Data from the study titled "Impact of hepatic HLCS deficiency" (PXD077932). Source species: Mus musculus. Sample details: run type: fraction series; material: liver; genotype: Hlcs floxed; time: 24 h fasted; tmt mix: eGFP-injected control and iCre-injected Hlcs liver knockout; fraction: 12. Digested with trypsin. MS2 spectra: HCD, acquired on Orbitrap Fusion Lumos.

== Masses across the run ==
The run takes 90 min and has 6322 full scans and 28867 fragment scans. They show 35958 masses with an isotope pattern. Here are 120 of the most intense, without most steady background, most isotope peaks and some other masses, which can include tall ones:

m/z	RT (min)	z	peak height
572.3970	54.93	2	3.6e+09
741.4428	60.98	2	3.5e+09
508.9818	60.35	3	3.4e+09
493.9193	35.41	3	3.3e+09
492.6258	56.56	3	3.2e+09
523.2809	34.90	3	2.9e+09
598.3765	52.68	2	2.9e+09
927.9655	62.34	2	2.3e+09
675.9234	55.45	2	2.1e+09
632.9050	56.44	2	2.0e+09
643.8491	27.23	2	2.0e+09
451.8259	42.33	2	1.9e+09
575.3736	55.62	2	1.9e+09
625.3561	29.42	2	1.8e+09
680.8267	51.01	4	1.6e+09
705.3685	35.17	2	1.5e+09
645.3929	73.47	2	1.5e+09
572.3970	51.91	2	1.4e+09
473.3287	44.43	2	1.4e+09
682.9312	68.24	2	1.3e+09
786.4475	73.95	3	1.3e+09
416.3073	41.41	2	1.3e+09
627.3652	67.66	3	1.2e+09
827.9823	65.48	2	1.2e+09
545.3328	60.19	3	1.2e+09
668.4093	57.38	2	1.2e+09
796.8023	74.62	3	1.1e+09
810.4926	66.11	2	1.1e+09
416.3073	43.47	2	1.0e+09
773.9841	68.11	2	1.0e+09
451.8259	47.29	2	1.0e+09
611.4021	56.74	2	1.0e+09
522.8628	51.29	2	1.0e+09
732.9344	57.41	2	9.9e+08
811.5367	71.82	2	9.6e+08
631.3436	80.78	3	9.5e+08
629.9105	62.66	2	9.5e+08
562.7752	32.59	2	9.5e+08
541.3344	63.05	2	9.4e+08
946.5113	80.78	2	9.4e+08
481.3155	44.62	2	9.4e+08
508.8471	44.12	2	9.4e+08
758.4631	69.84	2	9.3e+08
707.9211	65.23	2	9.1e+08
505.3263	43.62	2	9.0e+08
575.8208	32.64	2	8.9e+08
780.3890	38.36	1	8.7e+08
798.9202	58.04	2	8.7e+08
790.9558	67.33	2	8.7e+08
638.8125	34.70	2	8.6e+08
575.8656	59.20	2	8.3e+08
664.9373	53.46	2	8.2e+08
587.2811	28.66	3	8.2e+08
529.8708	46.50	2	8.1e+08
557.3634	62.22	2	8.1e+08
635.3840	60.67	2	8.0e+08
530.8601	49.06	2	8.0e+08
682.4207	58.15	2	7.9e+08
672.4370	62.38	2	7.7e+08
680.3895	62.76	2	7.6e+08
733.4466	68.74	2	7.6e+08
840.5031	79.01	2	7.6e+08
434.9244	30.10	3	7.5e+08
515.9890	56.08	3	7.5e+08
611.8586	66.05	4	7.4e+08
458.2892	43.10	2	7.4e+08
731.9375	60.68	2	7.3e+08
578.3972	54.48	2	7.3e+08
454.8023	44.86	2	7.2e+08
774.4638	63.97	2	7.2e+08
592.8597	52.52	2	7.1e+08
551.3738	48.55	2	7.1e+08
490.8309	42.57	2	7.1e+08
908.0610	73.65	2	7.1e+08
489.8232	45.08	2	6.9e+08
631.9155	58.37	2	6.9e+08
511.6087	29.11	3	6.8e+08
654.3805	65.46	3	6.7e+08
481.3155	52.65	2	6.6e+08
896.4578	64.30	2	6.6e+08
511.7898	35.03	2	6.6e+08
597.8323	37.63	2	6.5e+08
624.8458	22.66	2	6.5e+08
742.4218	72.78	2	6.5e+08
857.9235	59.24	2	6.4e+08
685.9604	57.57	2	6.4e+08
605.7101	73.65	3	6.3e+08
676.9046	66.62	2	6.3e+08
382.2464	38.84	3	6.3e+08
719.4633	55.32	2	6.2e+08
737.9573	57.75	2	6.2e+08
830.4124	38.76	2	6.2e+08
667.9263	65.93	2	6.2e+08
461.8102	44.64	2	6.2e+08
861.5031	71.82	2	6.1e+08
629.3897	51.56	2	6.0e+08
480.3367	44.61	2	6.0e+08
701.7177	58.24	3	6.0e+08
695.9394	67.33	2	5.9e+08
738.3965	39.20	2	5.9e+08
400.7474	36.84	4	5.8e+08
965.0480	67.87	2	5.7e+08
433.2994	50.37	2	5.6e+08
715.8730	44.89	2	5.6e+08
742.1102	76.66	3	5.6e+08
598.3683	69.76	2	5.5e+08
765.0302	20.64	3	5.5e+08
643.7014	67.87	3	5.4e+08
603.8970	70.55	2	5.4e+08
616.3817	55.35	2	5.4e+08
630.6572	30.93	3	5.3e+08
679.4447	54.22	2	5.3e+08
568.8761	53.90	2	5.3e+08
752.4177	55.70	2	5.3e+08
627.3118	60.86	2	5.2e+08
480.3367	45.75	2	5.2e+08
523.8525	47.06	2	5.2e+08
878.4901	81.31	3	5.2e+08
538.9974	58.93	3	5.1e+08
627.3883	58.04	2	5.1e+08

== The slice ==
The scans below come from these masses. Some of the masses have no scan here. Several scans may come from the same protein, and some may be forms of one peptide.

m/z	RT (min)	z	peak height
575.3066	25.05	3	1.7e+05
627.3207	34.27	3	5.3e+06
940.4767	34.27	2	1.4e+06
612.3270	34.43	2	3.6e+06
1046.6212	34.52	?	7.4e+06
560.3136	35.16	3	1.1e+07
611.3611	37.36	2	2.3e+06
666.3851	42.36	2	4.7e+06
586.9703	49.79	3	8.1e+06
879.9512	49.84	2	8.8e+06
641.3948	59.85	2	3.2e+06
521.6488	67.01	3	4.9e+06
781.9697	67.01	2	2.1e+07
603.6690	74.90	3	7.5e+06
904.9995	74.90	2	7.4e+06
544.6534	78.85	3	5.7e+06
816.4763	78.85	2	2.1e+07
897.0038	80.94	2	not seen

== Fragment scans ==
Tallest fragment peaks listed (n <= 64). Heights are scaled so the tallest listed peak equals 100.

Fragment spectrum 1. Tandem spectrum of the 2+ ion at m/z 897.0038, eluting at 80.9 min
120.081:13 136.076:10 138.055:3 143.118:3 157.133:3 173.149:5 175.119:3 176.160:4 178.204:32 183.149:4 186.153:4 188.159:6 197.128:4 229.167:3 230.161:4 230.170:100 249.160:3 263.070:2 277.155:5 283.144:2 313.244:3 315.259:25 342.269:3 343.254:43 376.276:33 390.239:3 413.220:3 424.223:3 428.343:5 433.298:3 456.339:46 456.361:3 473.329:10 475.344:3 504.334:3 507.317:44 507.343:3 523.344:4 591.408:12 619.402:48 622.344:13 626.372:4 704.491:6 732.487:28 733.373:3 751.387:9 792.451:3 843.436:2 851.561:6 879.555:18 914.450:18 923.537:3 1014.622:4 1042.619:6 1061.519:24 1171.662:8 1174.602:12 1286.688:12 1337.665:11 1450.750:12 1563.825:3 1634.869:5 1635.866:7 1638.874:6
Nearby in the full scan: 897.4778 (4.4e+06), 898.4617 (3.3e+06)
Ranked matches: {"(tmt)-ILYLFYEDMK(tmt)": "very high"}
From: Sulfotransferase 1 family member D1 (Sult1d1, Q3UZZ6) (or a close relative)
Ions assigned:
120.081 13 immonium F
136.076 10 immonium Y
138.055 3 ?
143.118 3 ?
157.133 3 ?
173.149 5 ?
175.119 3 ?
176.160 4 ?
178.204 32 ?
183.149 4 ?
186.153 4 ?
188.159 6 ?
197.128 4 ?
229.167 3 ?
230.161 4 ?
230.170 100 tag ion
249.160 3 internal-LY-28
263.070 2 ?
277.155 5 internal-LY
283.144 2 ?
313.244 3 ?
315.259 25 a1
342.269 3 ?
343.254 43 b1
376.276 33 y1
390.239 3 internal-LYL
413.220 3 ?
424.223 3 internal-YLF
428.343 5 a2
433.298 3 ?
456.339 46 b2
456.361 3 ?
473.329 10 ?
475.344 3 ?
504.334 3 ?
507.317 44 y2
507.343 3 ?
523.344 4 ?
591.408 12 a3
619.402 48 b3
622.344 13 y3
626.372 4 ?
704.491 6 a4
732.487 28 b4
733.373 3 y4-18
751.387 9 y4
792.451 3 ?
843.436 2 ?
851.561 6 a5
879.555 18 b5
914.450 18 y5
923.537 3 ?
1014.622 4 a6
1042.619 6 b6
1061.519 24 y6
1171.662 8 b7
1174.602 12 y7
1286.688 12 b8
1337.665 11 y8
1450.750 12 y9
1563.825 3 ?
1634.869 5 ?
1635.866 7 ?
1638.874 6 ?

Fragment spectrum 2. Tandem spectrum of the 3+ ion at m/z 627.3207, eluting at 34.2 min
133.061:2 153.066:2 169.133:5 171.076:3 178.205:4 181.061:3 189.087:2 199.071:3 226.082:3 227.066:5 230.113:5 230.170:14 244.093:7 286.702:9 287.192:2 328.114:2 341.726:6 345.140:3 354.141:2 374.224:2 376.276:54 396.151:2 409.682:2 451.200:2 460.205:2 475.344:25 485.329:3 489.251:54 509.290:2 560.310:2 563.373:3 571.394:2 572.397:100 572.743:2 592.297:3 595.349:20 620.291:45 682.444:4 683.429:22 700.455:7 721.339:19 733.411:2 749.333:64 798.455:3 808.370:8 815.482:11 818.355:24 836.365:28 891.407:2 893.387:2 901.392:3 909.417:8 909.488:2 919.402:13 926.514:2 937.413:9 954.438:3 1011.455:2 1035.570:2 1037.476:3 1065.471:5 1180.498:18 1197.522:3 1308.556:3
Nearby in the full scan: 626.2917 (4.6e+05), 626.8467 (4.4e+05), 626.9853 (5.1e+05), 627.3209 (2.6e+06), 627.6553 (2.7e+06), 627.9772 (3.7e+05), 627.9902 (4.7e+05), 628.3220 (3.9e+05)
Ranked matches: {"(tmt)-GSDMESTQDQPVK(tmt)": "very high"}
From: Glycylpeptide N-tetradecanoyltransferase 1 (Nmt1, O70310)
Ions assigned:
133.061 2 ?
153.066 2 ?
169.133 5 ?
171.076 3 internal-ST-18
178.205 4 ?
181.061 3 ?
189.087 2 internal-ST
199.071 3 ?
226.082 3 ?
227.066 5 ?
230.113 5 internal-TQ
230.170 14 tag ion
244.093 7 internal-QD
286.702 9 y3(2+)
287.192 2 b1
328.114 2 ?
341.726 6 ?
345.140 3 internal-TQD
354.141 2 ?
374.224 2 b2
376.276 54 y1
396.151 2 ?
409.682 2 ?
451.200 2 ?
460.205 2 ?
475.344 25 y2
485.329 3 ?
489.251 54 b3
509.290 2 ?
560.310 2 ?
563.373 3 ?
571.394 2 ?
572.397 100 y3
572.743 2 ?
592.297 3 a4
595.349 20 ?
620.291 45 b4
682.444 4 y4-18
683.429 22 y4-17
700.455 7 y4
721.339 19 a5
733.411 2 ?
749.333 64 b5
798.455 3 y5-17
808.370 8 a6
815.482 11 y5
818.355 24 b6-18
836.365 28 b6
891.407 2 ?
893.387 2 ?
901.392 3 ?
909.417 8 a7
909.488 2 ?
919.402 13 b7-18
926.514 2 y6-17
937.413 9 b7
954.438 3 ?
1011.455 2 ?
1035.570 2 ?
1037.476 3 a8
1065.471 5 b8
1180.498 18 b9
1197.522 3 ?
1308.556 3 b10

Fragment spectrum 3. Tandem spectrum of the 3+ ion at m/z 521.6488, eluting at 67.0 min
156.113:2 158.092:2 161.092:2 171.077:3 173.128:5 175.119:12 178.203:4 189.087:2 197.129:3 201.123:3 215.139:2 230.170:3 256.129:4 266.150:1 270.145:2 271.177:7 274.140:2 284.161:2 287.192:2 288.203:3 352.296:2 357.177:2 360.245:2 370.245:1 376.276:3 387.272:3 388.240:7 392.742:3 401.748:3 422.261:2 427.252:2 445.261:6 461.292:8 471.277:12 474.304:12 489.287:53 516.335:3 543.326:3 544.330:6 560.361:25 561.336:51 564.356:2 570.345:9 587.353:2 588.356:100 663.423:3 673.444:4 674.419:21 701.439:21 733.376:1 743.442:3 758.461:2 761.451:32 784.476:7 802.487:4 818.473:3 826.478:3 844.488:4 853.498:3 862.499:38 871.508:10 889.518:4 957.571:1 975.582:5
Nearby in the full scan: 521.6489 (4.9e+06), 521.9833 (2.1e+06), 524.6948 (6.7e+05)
Ranked matches: {"(tmt)-GTTVITSLSSVLR": "very high"}
From: Cytochrome P450 2C54 (Cyp2c54, Q6XVG2)
Ions assigned:
156.113 2 ?
158.092 2 y1-17
161.092 2 internal-TS-28
171.077 3 internal-TS-18
173.128 5 internal-TV-28
175.119 12 y1
178.203 4 ?
189.087 2 internal-TS
197.129 3 internal-IT-18
201.123 3 internal-TV
215.139 2 internal-IT
230.170 3 tag ion
256.129 4 internal-SSV-18
266.150 1 ?
270.145 2 ?
271.177 7 y2-17
274.140 2 internal-SSV
284.161 2 ?
287.192 2 b1
288.203 3 y2
352.296 2 ?
357.177 2 ?
360.245 2 a2
370.245 1 y3-17
376.276 3 ?
387.272 3 y3
388.240 7 b2
392.742 3 ?
401.748 3 ?
422.261 2 ?
427.252 2 ?
445.261 6 ?
461.292 8 a3
471.277 12 b3-18
474.304 12 y4
489.287 53 b3
516.335 3 ?
543.326 3 y5-18
544.330 6 ?
560.361 25 a4
561.336 51 y5
564.356 2 ?
570.345 9 b4-18
587.353 2 ?
588.356 100 b4
663.423 3 ?
673.444 4 a5
674.419 21 y6
701.439 21 b5
733.376 1 ?
743.442 3 y7-18
758.461 2 ?
761.451 32 y7
784.476 7 b6-18
802.487 4 b6
818.473 3 ?
826.478 3 ?
844.488 4 y8-18
853.498 3 ?
862.499 38 y8
871.508 10 b7-18
889.518 4 b7
957.571 1 y9-18
975.582 5 y9

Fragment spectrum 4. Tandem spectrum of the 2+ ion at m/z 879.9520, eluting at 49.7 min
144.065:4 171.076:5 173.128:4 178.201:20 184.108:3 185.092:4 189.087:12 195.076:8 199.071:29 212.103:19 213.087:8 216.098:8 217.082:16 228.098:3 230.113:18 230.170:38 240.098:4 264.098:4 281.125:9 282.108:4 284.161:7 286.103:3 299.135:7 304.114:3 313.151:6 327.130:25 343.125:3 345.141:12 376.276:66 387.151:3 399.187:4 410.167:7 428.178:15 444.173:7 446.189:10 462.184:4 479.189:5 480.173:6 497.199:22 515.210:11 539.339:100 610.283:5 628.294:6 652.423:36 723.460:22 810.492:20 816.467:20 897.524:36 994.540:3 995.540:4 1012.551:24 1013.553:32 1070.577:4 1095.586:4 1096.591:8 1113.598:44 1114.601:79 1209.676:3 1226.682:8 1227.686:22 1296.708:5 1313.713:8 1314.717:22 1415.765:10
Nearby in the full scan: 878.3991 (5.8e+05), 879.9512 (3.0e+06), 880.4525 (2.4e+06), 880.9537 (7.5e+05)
Ranked matches: {"DTQTSITDSSAIYK(tmt)": "very high"}
From: Signal recognition particle receptor subunit beta (Srprb, P47758)
Ions assigned:
144.065 4 ?
171.076 5 ?
173.128 4 ?
178.201 20 ?
184.108 3 ?
185.092 4 ?
189.087 12 a2
195.076 8 ?
199.071 29 b2-18
212.103 19 internal-TQ-18
213.087 8 ?
216.098 8 ?
217.082 16 b2
228.098 3 ?
230.113 18 internal-TQ
230.170 38 tag ion
240.098 4 ?
264.098 4 ?
281.125 9 ?
282.108 4 ?
284.161 7 ?
286.103 3 internal-TDS-18
299.135 7 ?
304.114 3 internal-TDS
313.151 6 ?
327.130 25 b3-18
343.125 3 ?
345.141 12 b3
376.276 66 y1
387.151 3 ?
399.187 4 ?
410.167 7 ?
428.178 15 b4-18
444.173 7 ?
446.189 10 b4
462.184 4 ?
479.189 5 ?
480.173 6 ?
497.199 22 ?
515.210 11 b5-18
539.339 100 y2
610.283 5 ?
628.294 6 b6-18
652.423 36 y3
723.460 22 y4
810.492 20 y5
816.467 20 ?
897.524 36 y6
994.540 3 y7-18
995.540 4 ?
1012.551 24 y7
1013.553 32 ?
1070.577 4 ?
1095.586 4 y8-18
1096.591 8 ?
1113.598 44 y8
1114.601 79 ?
1209.676 3 ?
1226.682 8 y9
1227.686 22 ?
1296.708 5 ?
1313.713 8 y10
1314.717 22 ?
1415.765 10 ?

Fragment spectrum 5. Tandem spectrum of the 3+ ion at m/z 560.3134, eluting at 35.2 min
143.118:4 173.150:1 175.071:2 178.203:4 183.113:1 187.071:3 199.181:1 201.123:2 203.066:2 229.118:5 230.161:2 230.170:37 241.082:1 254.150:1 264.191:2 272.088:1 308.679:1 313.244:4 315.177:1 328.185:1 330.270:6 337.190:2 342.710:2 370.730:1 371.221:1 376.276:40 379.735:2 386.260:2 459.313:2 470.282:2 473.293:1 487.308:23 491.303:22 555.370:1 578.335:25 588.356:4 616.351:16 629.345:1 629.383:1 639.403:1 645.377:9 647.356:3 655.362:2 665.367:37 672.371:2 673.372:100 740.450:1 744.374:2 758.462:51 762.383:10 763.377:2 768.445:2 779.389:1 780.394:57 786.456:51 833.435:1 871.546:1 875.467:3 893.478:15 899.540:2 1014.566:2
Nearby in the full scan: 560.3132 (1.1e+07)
Ranked matches: {"K(tmt)EEGIIDSSDK(tmt)": "moderate", "(tmt)-KEEGIIDSSDK(tmt)": "very low"}
From: Eukaryotic translation initiation factor 5 (Eif5, P59325)
Ions assigned (first sequence):
143.118 4 ?
173.150 1 ?
175.071 2 internal-SS
178.203 4 ?
183.113 1 ?
187.071 3 internal-EG
199.181 1 ?
201.123 2 internal-ID-28
203.066 2 internal-DS
229.118 5 internal-ID
230.161 2 ?
230.170 37 tag ion
241.082 1 ?
254.150 1 ?
264.191 2 ?
272.088 1 ?
308.679 1 b3(2+)
313.244 4 ?
315.177 1 ?
328.185 1 b4-18(2+)
330.270 6 a1
337.190 2 b4(2+)
342.710 2 ?
370.730 1 ?
371.221 1 ?
376.276 40 y1
379.735 2 ?
386.260 2 ?
459.313 2 a2
470.282 2 b2-17
473.293 1 y2-18
487.308 23 b2
491.303 22 y2
555.370 1 ?
578.335 25 y3
588.356 4 a3
616.351 16 b3
629.345 1 ?
629.383 1 ?
639.403 1 ?
645.377 9 a4
647.356 3 y4-18
655.362 2 b4-18
665.367 37 y4
672.371 2 ?
673.372 100 b4
740.450 1 ?
744.374 2 ?
758.462 51 a5
762.383 10 y5-18
763.377 2 ?
768.445 2 b5-18
779.389 1 ?
780.394 57 y5
786.456 51 b5
833.435 1 ?
871.546 1 a6
875.467 3 y6-18
893.478 15 y6
899.540 2 b6
1014.566 2 b7

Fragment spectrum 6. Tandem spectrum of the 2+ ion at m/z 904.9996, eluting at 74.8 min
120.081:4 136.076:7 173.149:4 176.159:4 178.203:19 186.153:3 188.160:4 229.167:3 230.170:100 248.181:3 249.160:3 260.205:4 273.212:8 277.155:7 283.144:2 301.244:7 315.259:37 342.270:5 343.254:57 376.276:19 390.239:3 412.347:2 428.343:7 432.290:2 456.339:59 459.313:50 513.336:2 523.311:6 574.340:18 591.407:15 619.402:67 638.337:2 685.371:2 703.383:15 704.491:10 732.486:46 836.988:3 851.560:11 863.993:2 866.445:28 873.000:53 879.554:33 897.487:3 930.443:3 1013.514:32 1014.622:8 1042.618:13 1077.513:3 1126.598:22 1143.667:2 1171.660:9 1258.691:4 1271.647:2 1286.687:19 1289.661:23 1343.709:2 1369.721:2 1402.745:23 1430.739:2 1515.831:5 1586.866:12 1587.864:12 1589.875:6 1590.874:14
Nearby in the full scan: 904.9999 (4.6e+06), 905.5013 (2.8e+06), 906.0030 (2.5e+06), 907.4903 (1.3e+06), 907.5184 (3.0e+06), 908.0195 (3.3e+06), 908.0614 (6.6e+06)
Relative to scan 1, this peptide measures about 15.99 Da heavier. Shared peaks include that scan's b2, b3, b4, b5, b6, b7, b8 and y1. Moved by the same mass: scan 1's y2 to 523.311, y3 to 638.337, y5 to 930.443, y6 to 1077.513.
Ranked matches: {"(tmt)-ILYLFYEDM(ox)K(tmt)": "very high"}
From: Sulfotransferase 1 family member D1 (Sult1d1, Q3UZZ6) (or a close relative)
Ions assigned:
120.081 4 immonium F
136.076 7 immonium Y
173.149 4 ?
176.159 4 ?
178.203 19 ?
186.153 3 ?
188.160 4 ?
229.167 3 ?
230.170 100 tag ion
248.181 3 ?
249.160 3 internal-LY-28
260.205 4 ?
273.212 8 ?
277.155 7 internal-LY
283.144 2 ?
301.244 7 ?
315.259 37 a1
342.270 5 ?
343.254 57 b1
376.276 19 y1
390.239 3 internal-LYL
412.347 2 ?
428.343 7 a2
432.290 2 ?
456.339 59 b2
459.313 50 y2-64
513.336 2 ?
523.311 6 y2
574.340 18 y3-64
591.407 15 a3
619.402 67 b3
638.337 2 y3
685.371 2 ?
703.383 15 y4-64
704.491 10 a4
732.486 46 b4
836.988 3 ?
851.560 11 a5
863.993 2 ?
866.445 28 y5-64
873.000 53 precursor-64(2+)
879.554 33 b5
897.487 3 ?
930.443 3 y5
1013.514 32 y6-64
1014.622 8 a6
1042.618 13 b6
1077.513 3 y6
1126.598 22 y7-64
1143.667 2 a7
1171.660 9 b7
1258.691 4 a8
1271.647 2 ?
1286.687 19 b8
1289.661 23 y8-64
1343.709 2 ?
1369.721 2 b9-64
1402.745 23 y9-64
1430.739 2 ?
1515.831 5 ?
1586.866 12 ?
1587.864 12 ?
1589.875 6 ?
1590.874 14 ?

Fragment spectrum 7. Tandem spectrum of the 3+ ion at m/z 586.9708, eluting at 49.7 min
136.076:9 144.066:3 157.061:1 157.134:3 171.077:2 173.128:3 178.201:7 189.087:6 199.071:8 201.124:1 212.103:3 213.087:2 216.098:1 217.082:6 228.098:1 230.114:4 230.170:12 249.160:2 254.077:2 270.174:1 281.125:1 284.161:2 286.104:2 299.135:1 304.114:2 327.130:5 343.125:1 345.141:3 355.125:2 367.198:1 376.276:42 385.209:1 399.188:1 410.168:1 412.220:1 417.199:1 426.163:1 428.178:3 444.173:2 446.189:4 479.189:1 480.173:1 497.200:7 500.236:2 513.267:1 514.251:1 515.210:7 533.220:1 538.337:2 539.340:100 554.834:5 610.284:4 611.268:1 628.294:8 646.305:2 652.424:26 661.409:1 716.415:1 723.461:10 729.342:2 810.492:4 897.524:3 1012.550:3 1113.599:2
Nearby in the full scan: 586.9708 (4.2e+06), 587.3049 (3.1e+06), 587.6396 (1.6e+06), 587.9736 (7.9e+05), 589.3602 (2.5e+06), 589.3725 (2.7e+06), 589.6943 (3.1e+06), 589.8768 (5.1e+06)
Same neutral mass as scan 4, at another charge and at about the same time. The peaks in common include that scan's y1, y2, y3, y4, y5, y6, y7 and y8.
Ranked matches: {"DTQTSITDSSAIYK(tmt)": "very high"}
From: Signal recognition particle receptor subunit beta (Srprb, P47758)
Ions assigned:
136.076 9 immonium Y
144.066 3 ?
157.061 1 ?
157.134 3 ?
171.077 2 ?
173.128 3 internal-SI-28
178.201 7 ?
189.087 6 a2
199.071 8 b2-18
201.124 1 internal-SI
212.103 3 internal-TQ-18
213.087 2 ?
216.098 1 ?
217.082 6 b2
228.098 1 ?
230.114 4 internal-TQ
230.170 12 tag ion
249.160 2 ?
254.077 2 ?
270.174 1 y2(2+)
281.125 1 ?
284.161 2 ?
286.104 2 internal-TDS-18
299.135 1 ?
304.114 2 internal-TDS
327.130 5 b3-18
343.125 1 ?
345.141 3 b3
355.125 2 ?
367.198 1 ?
376.276 42 y1
385.209 1 ?
399.188 1 ?
410.168 1 ?
412.220 1 ?
417.199 1 internal-SITD
426.163 1 ?
428.178 3 b4-18
444.173 2 ?
446.189 4 b4
479.189 1 ?
480.173 1 ?
497.200 7 ?
500.236 2 ?
513.267 1 ?
514.251 1 ?
515.210 7 b5-18
533.220 1 b5
538.337 2 ?
539.340 100 y2
554.834 5 ?
610.284 4 ?
611.268 1 ?
628.294 8 b6-18
646.305 2 b6
652.424 26 y3
661.409 1 ?
716.415 1 ?
723.461 10 y4
729.342 2 b7-18
810.492 4 y5
897.524 3 y6
1012.550 3 y7
1113.599 2 y8

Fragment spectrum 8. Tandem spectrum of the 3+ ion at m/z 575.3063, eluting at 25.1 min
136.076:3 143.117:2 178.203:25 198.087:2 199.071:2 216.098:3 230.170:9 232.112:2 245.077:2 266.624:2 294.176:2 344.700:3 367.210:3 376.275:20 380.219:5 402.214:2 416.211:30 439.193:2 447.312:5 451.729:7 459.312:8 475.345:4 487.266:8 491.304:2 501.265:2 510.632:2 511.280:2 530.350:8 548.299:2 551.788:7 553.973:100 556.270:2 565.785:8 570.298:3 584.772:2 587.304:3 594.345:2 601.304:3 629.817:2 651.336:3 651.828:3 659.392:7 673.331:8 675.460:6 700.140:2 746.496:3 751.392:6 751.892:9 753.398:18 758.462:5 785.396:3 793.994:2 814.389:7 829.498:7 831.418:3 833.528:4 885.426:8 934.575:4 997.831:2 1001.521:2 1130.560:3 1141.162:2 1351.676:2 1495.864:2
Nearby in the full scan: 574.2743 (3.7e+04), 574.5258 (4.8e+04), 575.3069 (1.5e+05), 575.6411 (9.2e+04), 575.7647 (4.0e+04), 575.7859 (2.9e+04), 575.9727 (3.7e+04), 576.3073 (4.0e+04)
Ranked matches: no peptide assigned

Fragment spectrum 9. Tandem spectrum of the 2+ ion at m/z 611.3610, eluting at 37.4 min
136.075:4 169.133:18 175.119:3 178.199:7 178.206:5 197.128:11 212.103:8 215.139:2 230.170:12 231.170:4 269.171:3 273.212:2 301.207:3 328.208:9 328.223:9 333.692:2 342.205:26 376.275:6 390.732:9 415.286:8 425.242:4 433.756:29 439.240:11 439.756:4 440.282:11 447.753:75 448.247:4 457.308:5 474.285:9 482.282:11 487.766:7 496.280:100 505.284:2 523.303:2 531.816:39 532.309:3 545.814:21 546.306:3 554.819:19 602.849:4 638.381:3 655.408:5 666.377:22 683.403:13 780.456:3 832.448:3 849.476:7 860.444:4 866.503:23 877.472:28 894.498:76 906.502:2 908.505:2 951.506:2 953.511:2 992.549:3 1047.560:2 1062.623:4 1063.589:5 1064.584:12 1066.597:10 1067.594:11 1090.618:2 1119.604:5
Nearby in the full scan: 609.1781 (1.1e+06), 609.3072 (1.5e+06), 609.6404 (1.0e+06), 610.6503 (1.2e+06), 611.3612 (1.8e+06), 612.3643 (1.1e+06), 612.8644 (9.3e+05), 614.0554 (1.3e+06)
Ranked matches: {"(tmt)-ARPEPNPVI": "very high"}
From: NADH dehydrogenase [ubiquinone] 1 alpha subcomplex subunit 8 (Ndufa8, Q9DCJ5)
Ions assigned:
136.075 4 ?
169.133 18 internal-PV-28
175.119 3 ?
178.199 7 ?
178.206 5 ?
197.128 11 internal-PV
212.103 8 internal-PN
215.139 2 ?
230.170 12 tag ion
231.170 4 y2
269.171 3 ?
273.212 2 a1
301.207 3 b1
328.208 9 ?
328.223 9 y3
333.692 2 b4-17(2+)
342.205 26 b4(2+)
376.275 6 ?
390.732 9 b5(2+)
415.286 8 ?
425.242 4 y4-17
433.756 29 ?
439.240 11 b6-17(2+)
439.756 4 ?
440.282 11 b2-17
447.753 75 b6(2+)
448.247 4 ?
457.308 5 b2
474.285 9 ?
482.282 11 ?
487.766 7 b7-17(2+)
496.280 100 b7(2+)
505.284 2 ?
523.303 2 ?
531.816 39 ?
532.309 3 ?
545.814 21 b8(2+)
546.306 3 ?
554.819 19 ?
602.849 4 precursor-17(2+)
638.381 3 ?
655.408 5 a4
666.377 22 b4-17
683.403 13 b4
780.456 3 b5
832.448 3 ?
849.476 7 ?
860.444 4 ?
866.503 23 a6
877.472 28 b6-17
894.498 76 b6
906.502 2 ?
908.505 2 ?
951.506 2 ?
953.511 2 ?
992.549 3 ?
1047.560 2 ?
1062.623 4 a8
1063.589 5 ?
1064.584 12 ?
1066.597 10 ?
1067.594 11 ?
1090.618 2 b8
1119.604 5 ?

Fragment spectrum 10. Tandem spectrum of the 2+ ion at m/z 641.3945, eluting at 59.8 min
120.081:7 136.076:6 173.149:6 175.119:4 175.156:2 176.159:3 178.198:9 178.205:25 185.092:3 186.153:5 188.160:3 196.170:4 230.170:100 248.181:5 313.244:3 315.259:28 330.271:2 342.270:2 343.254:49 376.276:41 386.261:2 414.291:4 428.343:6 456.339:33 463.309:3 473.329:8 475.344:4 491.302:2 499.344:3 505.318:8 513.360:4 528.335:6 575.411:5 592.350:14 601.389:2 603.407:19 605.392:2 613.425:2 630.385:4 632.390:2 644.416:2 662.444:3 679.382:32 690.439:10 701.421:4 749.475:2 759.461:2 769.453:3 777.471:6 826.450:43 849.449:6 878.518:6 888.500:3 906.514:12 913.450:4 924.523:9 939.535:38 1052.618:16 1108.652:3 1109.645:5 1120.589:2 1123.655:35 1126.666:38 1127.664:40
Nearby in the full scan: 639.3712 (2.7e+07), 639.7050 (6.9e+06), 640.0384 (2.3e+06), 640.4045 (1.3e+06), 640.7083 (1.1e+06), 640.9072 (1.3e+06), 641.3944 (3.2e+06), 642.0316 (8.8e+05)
Ranked matches: {"(tmt)-LLFSSEK(tmt)": "very high"}
From: Ubiquitin carboxyl-terminal hydrolase MINDY-3 (Mindy3, Q9CV28)
Ions assigned:
120.081 7 immonium F
136.076 6 ?
173.149 6 ?
175.119 4 ?
175.156 2 ?
176.159 3 ?
178.198 9 ?
178.205 25 ?
185.092 3 ?
186.153 5 ?
188.160 3 ?
196.170 4 ?
230.170 100 tag ion
248.181 5 ?
313.244 3 ?
315.259 28 a1
330.271 2 ?
342.270 2 ?
343.254 49 b1
376.276 41 y1
386.261 2 ?
414.291 4 ?
428.343 6 a2
456.339 33 b2
463.309 3 ?
473.329 8 ?
475.344 4 ?
491.302 2 ?
499.344 3 ?
505.318 8 y2
513.360 4 ?
528.335 6 ?
575.411 5 a3
592.350 14 y3
601.389 2 ?
603.407 19 b3
605.392 2 ?
613.425 2 ?
630.385 4 ?
632.390 2 precursor-18(2+)
644.416 2 ?
662.444 3 a4
679.382 32 y4
690.439 10 b4
701.421 4 ?
749.475 2 a5
759.461 2 b5-18
769.453 3 ?
777.471 6 b5
826.450 43 y5
849.449 6 ?
878.518 6 a6
888.500 3 b6-18
906.514 12 b6
913.450 4 ?
924.523 9 ?
939.535 38 y6
1052.618 16 ?
1108.652 3 ?
1109.645 5 ?
1120.589 2 ?
1123.655 35 ?
1126.666 38 ?
1127.664 40 ?

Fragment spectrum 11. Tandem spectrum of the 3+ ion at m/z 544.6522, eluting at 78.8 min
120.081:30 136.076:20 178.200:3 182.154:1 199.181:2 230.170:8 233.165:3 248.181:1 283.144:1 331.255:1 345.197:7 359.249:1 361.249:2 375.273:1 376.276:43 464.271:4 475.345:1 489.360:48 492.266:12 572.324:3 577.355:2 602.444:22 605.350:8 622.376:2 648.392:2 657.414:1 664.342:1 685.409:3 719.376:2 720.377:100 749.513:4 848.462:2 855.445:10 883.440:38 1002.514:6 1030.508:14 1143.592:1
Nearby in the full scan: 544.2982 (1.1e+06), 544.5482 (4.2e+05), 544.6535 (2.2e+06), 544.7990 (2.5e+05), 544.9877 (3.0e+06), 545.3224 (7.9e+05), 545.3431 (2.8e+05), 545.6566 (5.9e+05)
Ranked matches: {"(tmt)-DFIDYFLIK(tmt)": "very high"}
From: Cytochrome P450 2C54 (Cyp2c54, Q6XVG2) (or a close relative)
Ions assigned:
120.081 30 immonium F
136.076 20 immonium Y
178.200 3 ?
182.154 1 ?
199.181 2 ?
230.170 8 tag ion
233.165 3 ?
248.181 1 ?
283.144 1 ?
331.255 1 ?
345.197 7 b1
359.249 1 y1-17
361.249 2 ?
375.273 1 ?
376.276 43 y1
464.271 4 a2
475.345 1 ?
489.360 48 y2
492.266 12 b2
572.324 3 ?
577.355 2 a3
602.444 22 y3
605.350 8 b3
622.376 2 ?
648.392 2 ?
657.414 1 ?
664.342 1 ?
685.409 3 ?
719.376 2 ?
720.377 100 b4
749.513 4 y4
848.462 2 ?
855.445 10 a5
883.440 38 b5
1002.514 6 a6
1030.508 14 b6
1143.592 1 b7
Probably mixed in: (tmt)-LDNLVAIFDINR (3+, m/z 544.65): b3 572.324, y5 664.342, b4 685.409, y7 848.462

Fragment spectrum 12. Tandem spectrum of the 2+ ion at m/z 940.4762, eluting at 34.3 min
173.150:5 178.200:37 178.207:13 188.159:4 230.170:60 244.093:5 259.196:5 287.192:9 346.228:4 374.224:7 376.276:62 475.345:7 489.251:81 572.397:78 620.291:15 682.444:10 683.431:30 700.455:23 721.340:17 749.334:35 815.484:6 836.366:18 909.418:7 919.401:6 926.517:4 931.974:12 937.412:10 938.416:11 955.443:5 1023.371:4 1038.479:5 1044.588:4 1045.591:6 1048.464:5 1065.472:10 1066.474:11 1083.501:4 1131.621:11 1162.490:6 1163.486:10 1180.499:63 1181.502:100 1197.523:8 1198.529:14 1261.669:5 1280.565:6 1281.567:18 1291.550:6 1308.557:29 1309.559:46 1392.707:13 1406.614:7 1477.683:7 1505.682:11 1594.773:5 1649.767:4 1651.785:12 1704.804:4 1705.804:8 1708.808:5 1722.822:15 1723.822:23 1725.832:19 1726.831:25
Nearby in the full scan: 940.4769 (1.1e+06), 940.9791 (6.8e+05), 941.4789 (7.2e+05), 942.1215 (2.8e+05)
The same neutral mass as scan 2, in a different charge state and at about the same time. The peaks in common include scan 2's b8, b9, b10, y1, y2, y3, y4 and y5.
Ranked matches: {"(tmt)-GSDMESTQDQPVK(tmt)": "very high"}
From: Glycylpeptide N-tetradecanoyltransferase 1 (Nmt1, O70310)
Ions assigned:
173.150 5 ?
178.200 37 ?
178.207 13 ?
188.159 4 ?
230.170 60 tag ion
244.093 5 internal-QD
259.196 5 a1
287.192 9 b1
346.228 4 a2
374.224 7 b2
376.276 62 y1
475.345 7 y2
489.251 81 b3
572.397 78 y3
620.291 15 b4
682.444 10 y4-18
683.431 30 y4-17
700.455 23 y4
721.340 17 a5
749.334 35 b5
815.484 6 y5
836.366 18 b6
909.418 7 a7
919.401 6 b7-18
926.517 4 y6-17
931.974 12 ?
937.412 10 b7
938.416 11 b7 isotope
955.443 5 ?
1023.371 4 ?
1038.479 5 ?
1044.588 4 y7
1045.591 6 ?
1048.464 5 ?
1065.472 10 b8
1066.474 11 b8 isotope
1083.501 4 ?
1131.621 11 y8
1162.490 6 b9-18
1163.486 10 ?
1180.499 63 b9
1181.502 100 ?
1197.523 8 ?
1198.529 14 ?
1261.669 5 ?
1280.565 6 a10
1281.567 18 ?
1291.550 6 ?
1308.557 29 b10
1309.559 46 b10 isotope
1392.707 13 ?
1406.614 7 ?
1477.683 7 ?
1505.682 11 ?
1594.773 5 ?
1649.767 4 ?
1651.785 12 ?
1704.804 4 ?
1705.804 8 ?
1708.808 5 ?
1722.822 15 ?
1723.822 23 ?
1725.832 19 ?
1726.831 25 ?

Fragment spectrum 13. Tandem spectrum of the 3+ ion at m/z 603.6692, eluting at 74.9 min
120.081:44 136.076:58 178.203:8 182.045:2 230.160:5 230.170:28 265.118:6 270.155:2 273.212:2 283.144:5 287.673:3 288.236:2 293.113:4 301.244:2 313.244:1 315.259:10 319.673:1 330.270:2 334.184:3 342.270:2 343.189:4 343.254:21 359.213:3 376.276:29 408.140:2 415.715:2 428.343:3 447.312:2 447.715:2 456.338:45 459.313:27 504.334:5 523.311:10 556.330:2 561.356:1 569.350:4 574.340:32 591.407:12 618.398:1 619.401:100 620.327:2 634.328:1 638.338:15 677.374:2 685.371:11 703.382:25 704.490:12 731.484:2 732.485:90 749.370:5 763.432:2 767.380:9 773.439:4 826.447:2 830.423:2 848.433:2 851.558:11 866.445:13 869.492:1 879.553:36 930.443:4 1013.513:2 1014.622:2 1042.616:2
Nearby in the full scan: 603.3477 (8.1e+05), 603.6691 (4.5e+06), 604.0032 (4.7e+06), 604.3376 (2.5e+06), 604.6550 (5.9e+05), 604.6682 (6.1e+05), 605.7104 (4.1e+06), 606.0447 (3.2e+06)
Same neutral mass as scan 6, in a different charge state and at about the same time. The peaks in common include that scan's b3, b4, b5, b6, y1, y2, y3 and y5.
Ranked matches: {"(tmt)-ILYLFYEDM(ox)K(tmt)": "very high"}
From: Sulfotransferase 1 family member D1 (Sult1d1, Q3UZZ6) (or a close relative)
Ions assigned:
120.081 44 immonium F
136.076 58 immonium Y
178.203 8 ?
182.045 2 ?
230.160 5 ?
230.170 28 tag ion
265.118 6 internal-YE-28
270.155 2 ?
273.212 2 ?
283.144 5 ?
287.673 3 y3-64(2+)
288.236 2 ?
293.113 4 internal-YE
301.244 2 ?
313.244 1 ?
315.259 10 a1
319.673 1 y3(2+)
330.270 2 ?
334.184 3 ?
342.270 2 ?
343.189 4 ?
343.254 21 b1
359.213 3 ?
376.276 29 y1
408.140 2 internal-YED
415.715 2 ?
428.343 3 a2
447.312 2 ?
447.715 2 ?
456.338 45 b2
459.313 27 y2-64
504.334 5 ?
523.311 10 y2
556.330 2 ?
561.356 1 ?
569.350 4 ?
574.340 32 y3-64
591.407 12 a3
618.398 1 ?
619.401 100 b3
620.327 2 y3-18
634.328 1 ?
638.338 15 y3
677.374 2 ?
685.371 11 ?
703.382 25 y4-64
704.490 12 a4
731.484 2 ?
732.485 90 b4
749.370 5 y4-18
763.432 2 ?
767.380 9 y4
773.439 4 ?
826.447 2 ?
830.423 2 ?
848.433 2 ?
851.558 11 a5
866.445 13 y5-64
869.492 1 ?
879.553 36 b5
930.443 4 y5
1013.513 2 y6-64
1014.622 2 a6
1042.616 2 b6

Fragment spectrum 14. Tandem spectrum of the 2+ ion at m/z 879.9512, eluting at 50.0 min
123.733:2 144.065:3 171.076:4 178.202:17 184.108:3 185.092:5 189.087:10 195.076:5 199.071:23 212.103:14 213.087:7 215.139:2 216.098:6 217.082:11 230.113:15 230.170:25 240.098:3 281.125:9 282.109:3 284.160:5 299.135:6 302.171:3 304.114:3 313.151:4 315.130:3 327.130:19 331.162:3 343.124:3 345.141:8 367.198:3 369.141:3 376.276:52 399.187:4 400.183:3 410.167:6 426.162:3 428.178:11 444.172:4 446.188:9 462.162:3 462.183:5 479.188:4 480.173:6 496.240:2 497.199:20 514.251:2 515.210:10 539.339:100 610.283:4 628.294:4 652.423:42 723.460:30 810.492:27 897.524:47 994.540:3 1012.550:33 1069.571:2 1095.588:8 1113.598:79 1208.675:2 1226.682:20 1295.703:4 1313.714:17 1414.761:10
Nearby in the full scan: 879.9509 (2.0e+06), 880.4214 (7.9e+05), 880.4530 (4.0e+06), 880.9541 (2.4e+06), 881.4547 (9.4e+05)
Same precursor as scan 4 and at about the same time. Recurring here: scan 4's y3, y4, y5, y6, y7, y8, y9 and y10.
Ranked matches: {"DTQTSITDSSAIYK(tmt)": "very high"}
From: Signal recognition particle receptor subunit beta (Srprb, P47758)
Ions assigned:
123.733 2 ?
144.065 3 ?
171.076 4 ?
178.202 17 ?
184.108 3 ?
185.092 5 ?
189.087 10 a2
195.076 5 ?
199.071 23 b2-18
212.103 14 internal-TQ-18
213.087 7 ?
215.139 2 internal-IT
216.098 6 ?
217.082 11 b2
230.113 15 internal-TQ
230.170 25 tag ion
240.098 3 ?
281.125 9 ?
282.109 3 ?
284.160 5 internal-TSI-18
299.135 6 ?
302.171 3 internal-TSI
304.114 3 internal-TDS
313.151 4 internal-TQT-18
315.130 3 ?
327.130 19 b3-18
331.162 3 internal-TQT
343.124 3 ?
345.141 8 b3
367.198 3 ?
369.141 3 ?
376.276 52 y1
399.187 4 ?
400.183 3 ?
410.167 6 ?
426.162 3 ?
428.178 11 b4-18
444.172 4 ?
446.188 9 b4
462.162 3 ?
462.183 5 ?
479.188 4 ?
480.173 6 ?
496.240 2 ?
497.199 20 ?
514.251 2 ?
515.210 10 b5-18
539.339 100 y2
610.283 4 ?
628.294 4 b6-18
652.423 42 y3
723.460 30 y4
810.492 27 y5
897.524 47 y6
994.540 3 y7-18
1012.550 33 y7
1069.571 2 ?
1095.588 8 y8-18
1113.598 79 y8
1208.675 2 y9-18
1226.682 20 y9
1295.703 4 y10-18
1313.714 17 y10
1414.761 10 y11

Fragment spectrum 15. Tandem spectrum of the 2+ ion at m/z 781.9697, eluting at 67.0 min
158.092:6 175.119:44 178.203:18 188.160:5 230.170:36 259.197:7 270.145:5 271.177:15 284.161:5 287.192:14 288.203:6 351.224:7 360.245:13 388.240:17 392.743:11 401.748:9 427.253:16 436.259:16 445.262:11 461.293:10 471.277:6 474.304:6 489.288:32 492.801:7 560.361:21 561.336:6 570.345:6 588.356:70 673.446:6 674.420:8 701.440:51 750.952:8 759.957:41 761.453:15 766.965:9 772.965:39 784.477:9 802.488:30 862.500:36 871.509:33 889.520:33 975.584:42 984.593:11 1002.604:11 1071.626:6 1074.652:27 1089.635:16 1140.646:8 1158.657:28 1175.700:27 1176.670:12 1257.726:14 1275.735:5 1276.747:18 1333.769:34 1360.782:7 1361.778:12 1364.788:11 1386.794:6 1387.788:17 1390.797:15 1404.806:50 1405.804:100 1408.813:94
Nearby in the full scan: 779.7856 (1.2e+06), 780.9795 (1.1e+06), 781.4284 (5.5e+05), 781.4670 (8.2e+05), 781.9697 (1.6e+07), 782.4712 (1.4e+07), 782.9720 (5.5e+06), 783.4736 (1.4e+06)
Same neutral mass as scan 3, at another charge and at about the same time. Recurring here: that scan's y1, y2, y4, y5, y6, y7, y8 and y9.
Ranked matches: {"(tmt)-GTTVITSLSSVLR": "very high"}
From: Cytochrome P450 2C54 (Cyp2c54, Q6XVG2)
Ions assigned:
158.092 6 y1-17
175.119 44 y1
178.203 18 ?
188.160 5 ?
230.170 36 tag ion
259.197 7 a1
270.145 5 ?
271.177 15 y2-17
284.161 5 ?
287.192 14 b1
288.203 6 y2
351.224 7 ?
360.245 13 a2
388.240 17 b2
392.743 11 ?
401.748 9 ?
427.253 16 ?
436.259 16 ?
445.262 11 ?
461.293 10 a3
471.277 6 b3-18
474.304 6 y4
489.288 32 b3
492.801 7 ?
560.361 21 a4
561.336 6 y5
570.345 6 b4-18
588.356 70 b4
673.446 6 a5
674.420 8 y6
701.440 51 b5
750.952 8 ?
759.957 41 ?
761.453 15 y7
766.965 9 ?
772.965 39 precursor-18(2+)
784.477 9 b6-18
802.488 30 b6
862.500 36 y8
871.509 33 b7-18
889.520 33 b7
975.584 42 y9
984.593 11 b8-18
1002.604 11 b8
1071.626 6 b9-18
1074.652 27 y10
1089.635 16 b9
1140.646 8 ?
1158.657 28 b10-18
1175.700 27 y11
1176.670 12 b10
1257.726 14 b11-18
1275.735 5 b11
1276.747 18 y12
1333.769 34 ?
1360.782 7 ?
1361.778 12 ?
1364.788 11 ?
1386.794 6 ?
1387.788 17 ?
1390.797 15 ?
1404.806 50 ?
1405.804 100 ?
1408.813 94 ?

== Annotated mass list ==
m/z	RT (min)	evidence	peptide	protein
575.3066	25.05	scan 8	unknown	-
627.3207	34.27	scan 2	(tmt)-GSDMESTQDQPVK(tmt)	Nmt1
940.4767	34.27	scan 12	(tmt)-GSDMESTQDQPVK(tmt)	Nmt1
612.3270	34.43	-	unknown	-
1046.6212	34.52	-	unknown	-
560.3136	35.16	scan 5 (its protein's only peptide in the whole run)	K(tmt)EEGIIDSSDK(tmt) (site uncertain)	Eif5 (rests on one peptide)
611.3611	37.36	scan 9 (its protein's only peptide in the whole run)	(tmt)-ARPEPNPVI	Ndufa8 (rests on one peptide)
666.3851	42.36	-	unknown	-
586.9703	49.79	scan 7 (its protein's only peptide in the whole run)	DTQTSITDSSAIYK(tmt)	Srprb (rests on one peptide)
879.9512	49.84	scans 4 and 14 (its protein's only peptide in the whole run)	DTQTSITDSSAIYK(tmt)	Srprb (rests on one peptide)
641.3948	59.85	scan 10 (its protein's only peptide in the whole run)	(tmt)-LLFSSEK(tmt)	Mindy3 (rests on one peptide)
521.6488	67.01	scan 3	(tmt)-GTTVITSLSSVLR	Cyp2c54
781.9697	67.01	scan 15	(tmt)-GTTVITSLSSVLR	Cyp2c54
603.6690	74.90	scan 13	(tmt)-ILYLFYEDM(ox)K(tmt)	Sult1d1 (or a close relative)
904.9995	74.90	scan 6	(tmt)-ILYLFYEDM(ox)K(tmt)	Sult1d1 (or a close relative)
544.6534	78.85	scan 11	(tmt)-DFIDYFLIK(tmt)	Cyp2c54 (or a close relative)
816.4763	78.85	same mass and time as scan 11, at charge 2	(tmt)-DFIDYFLIK(tmt)	Cyp2c54 (or a close relative)
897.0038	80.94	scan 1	(tmt)-ILYLFYEDMK(tmt)	Sult1d1 (or a close relative)

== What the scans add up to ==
- Scans 3, 11 and 15: 2 peptides of Cytochrome P450 2C54 (Cyp2c54, Q6XVG2). These scans cover residues 262-270 and 384-396 of its 490 residues. 1 of the peptides could also come from a close relative.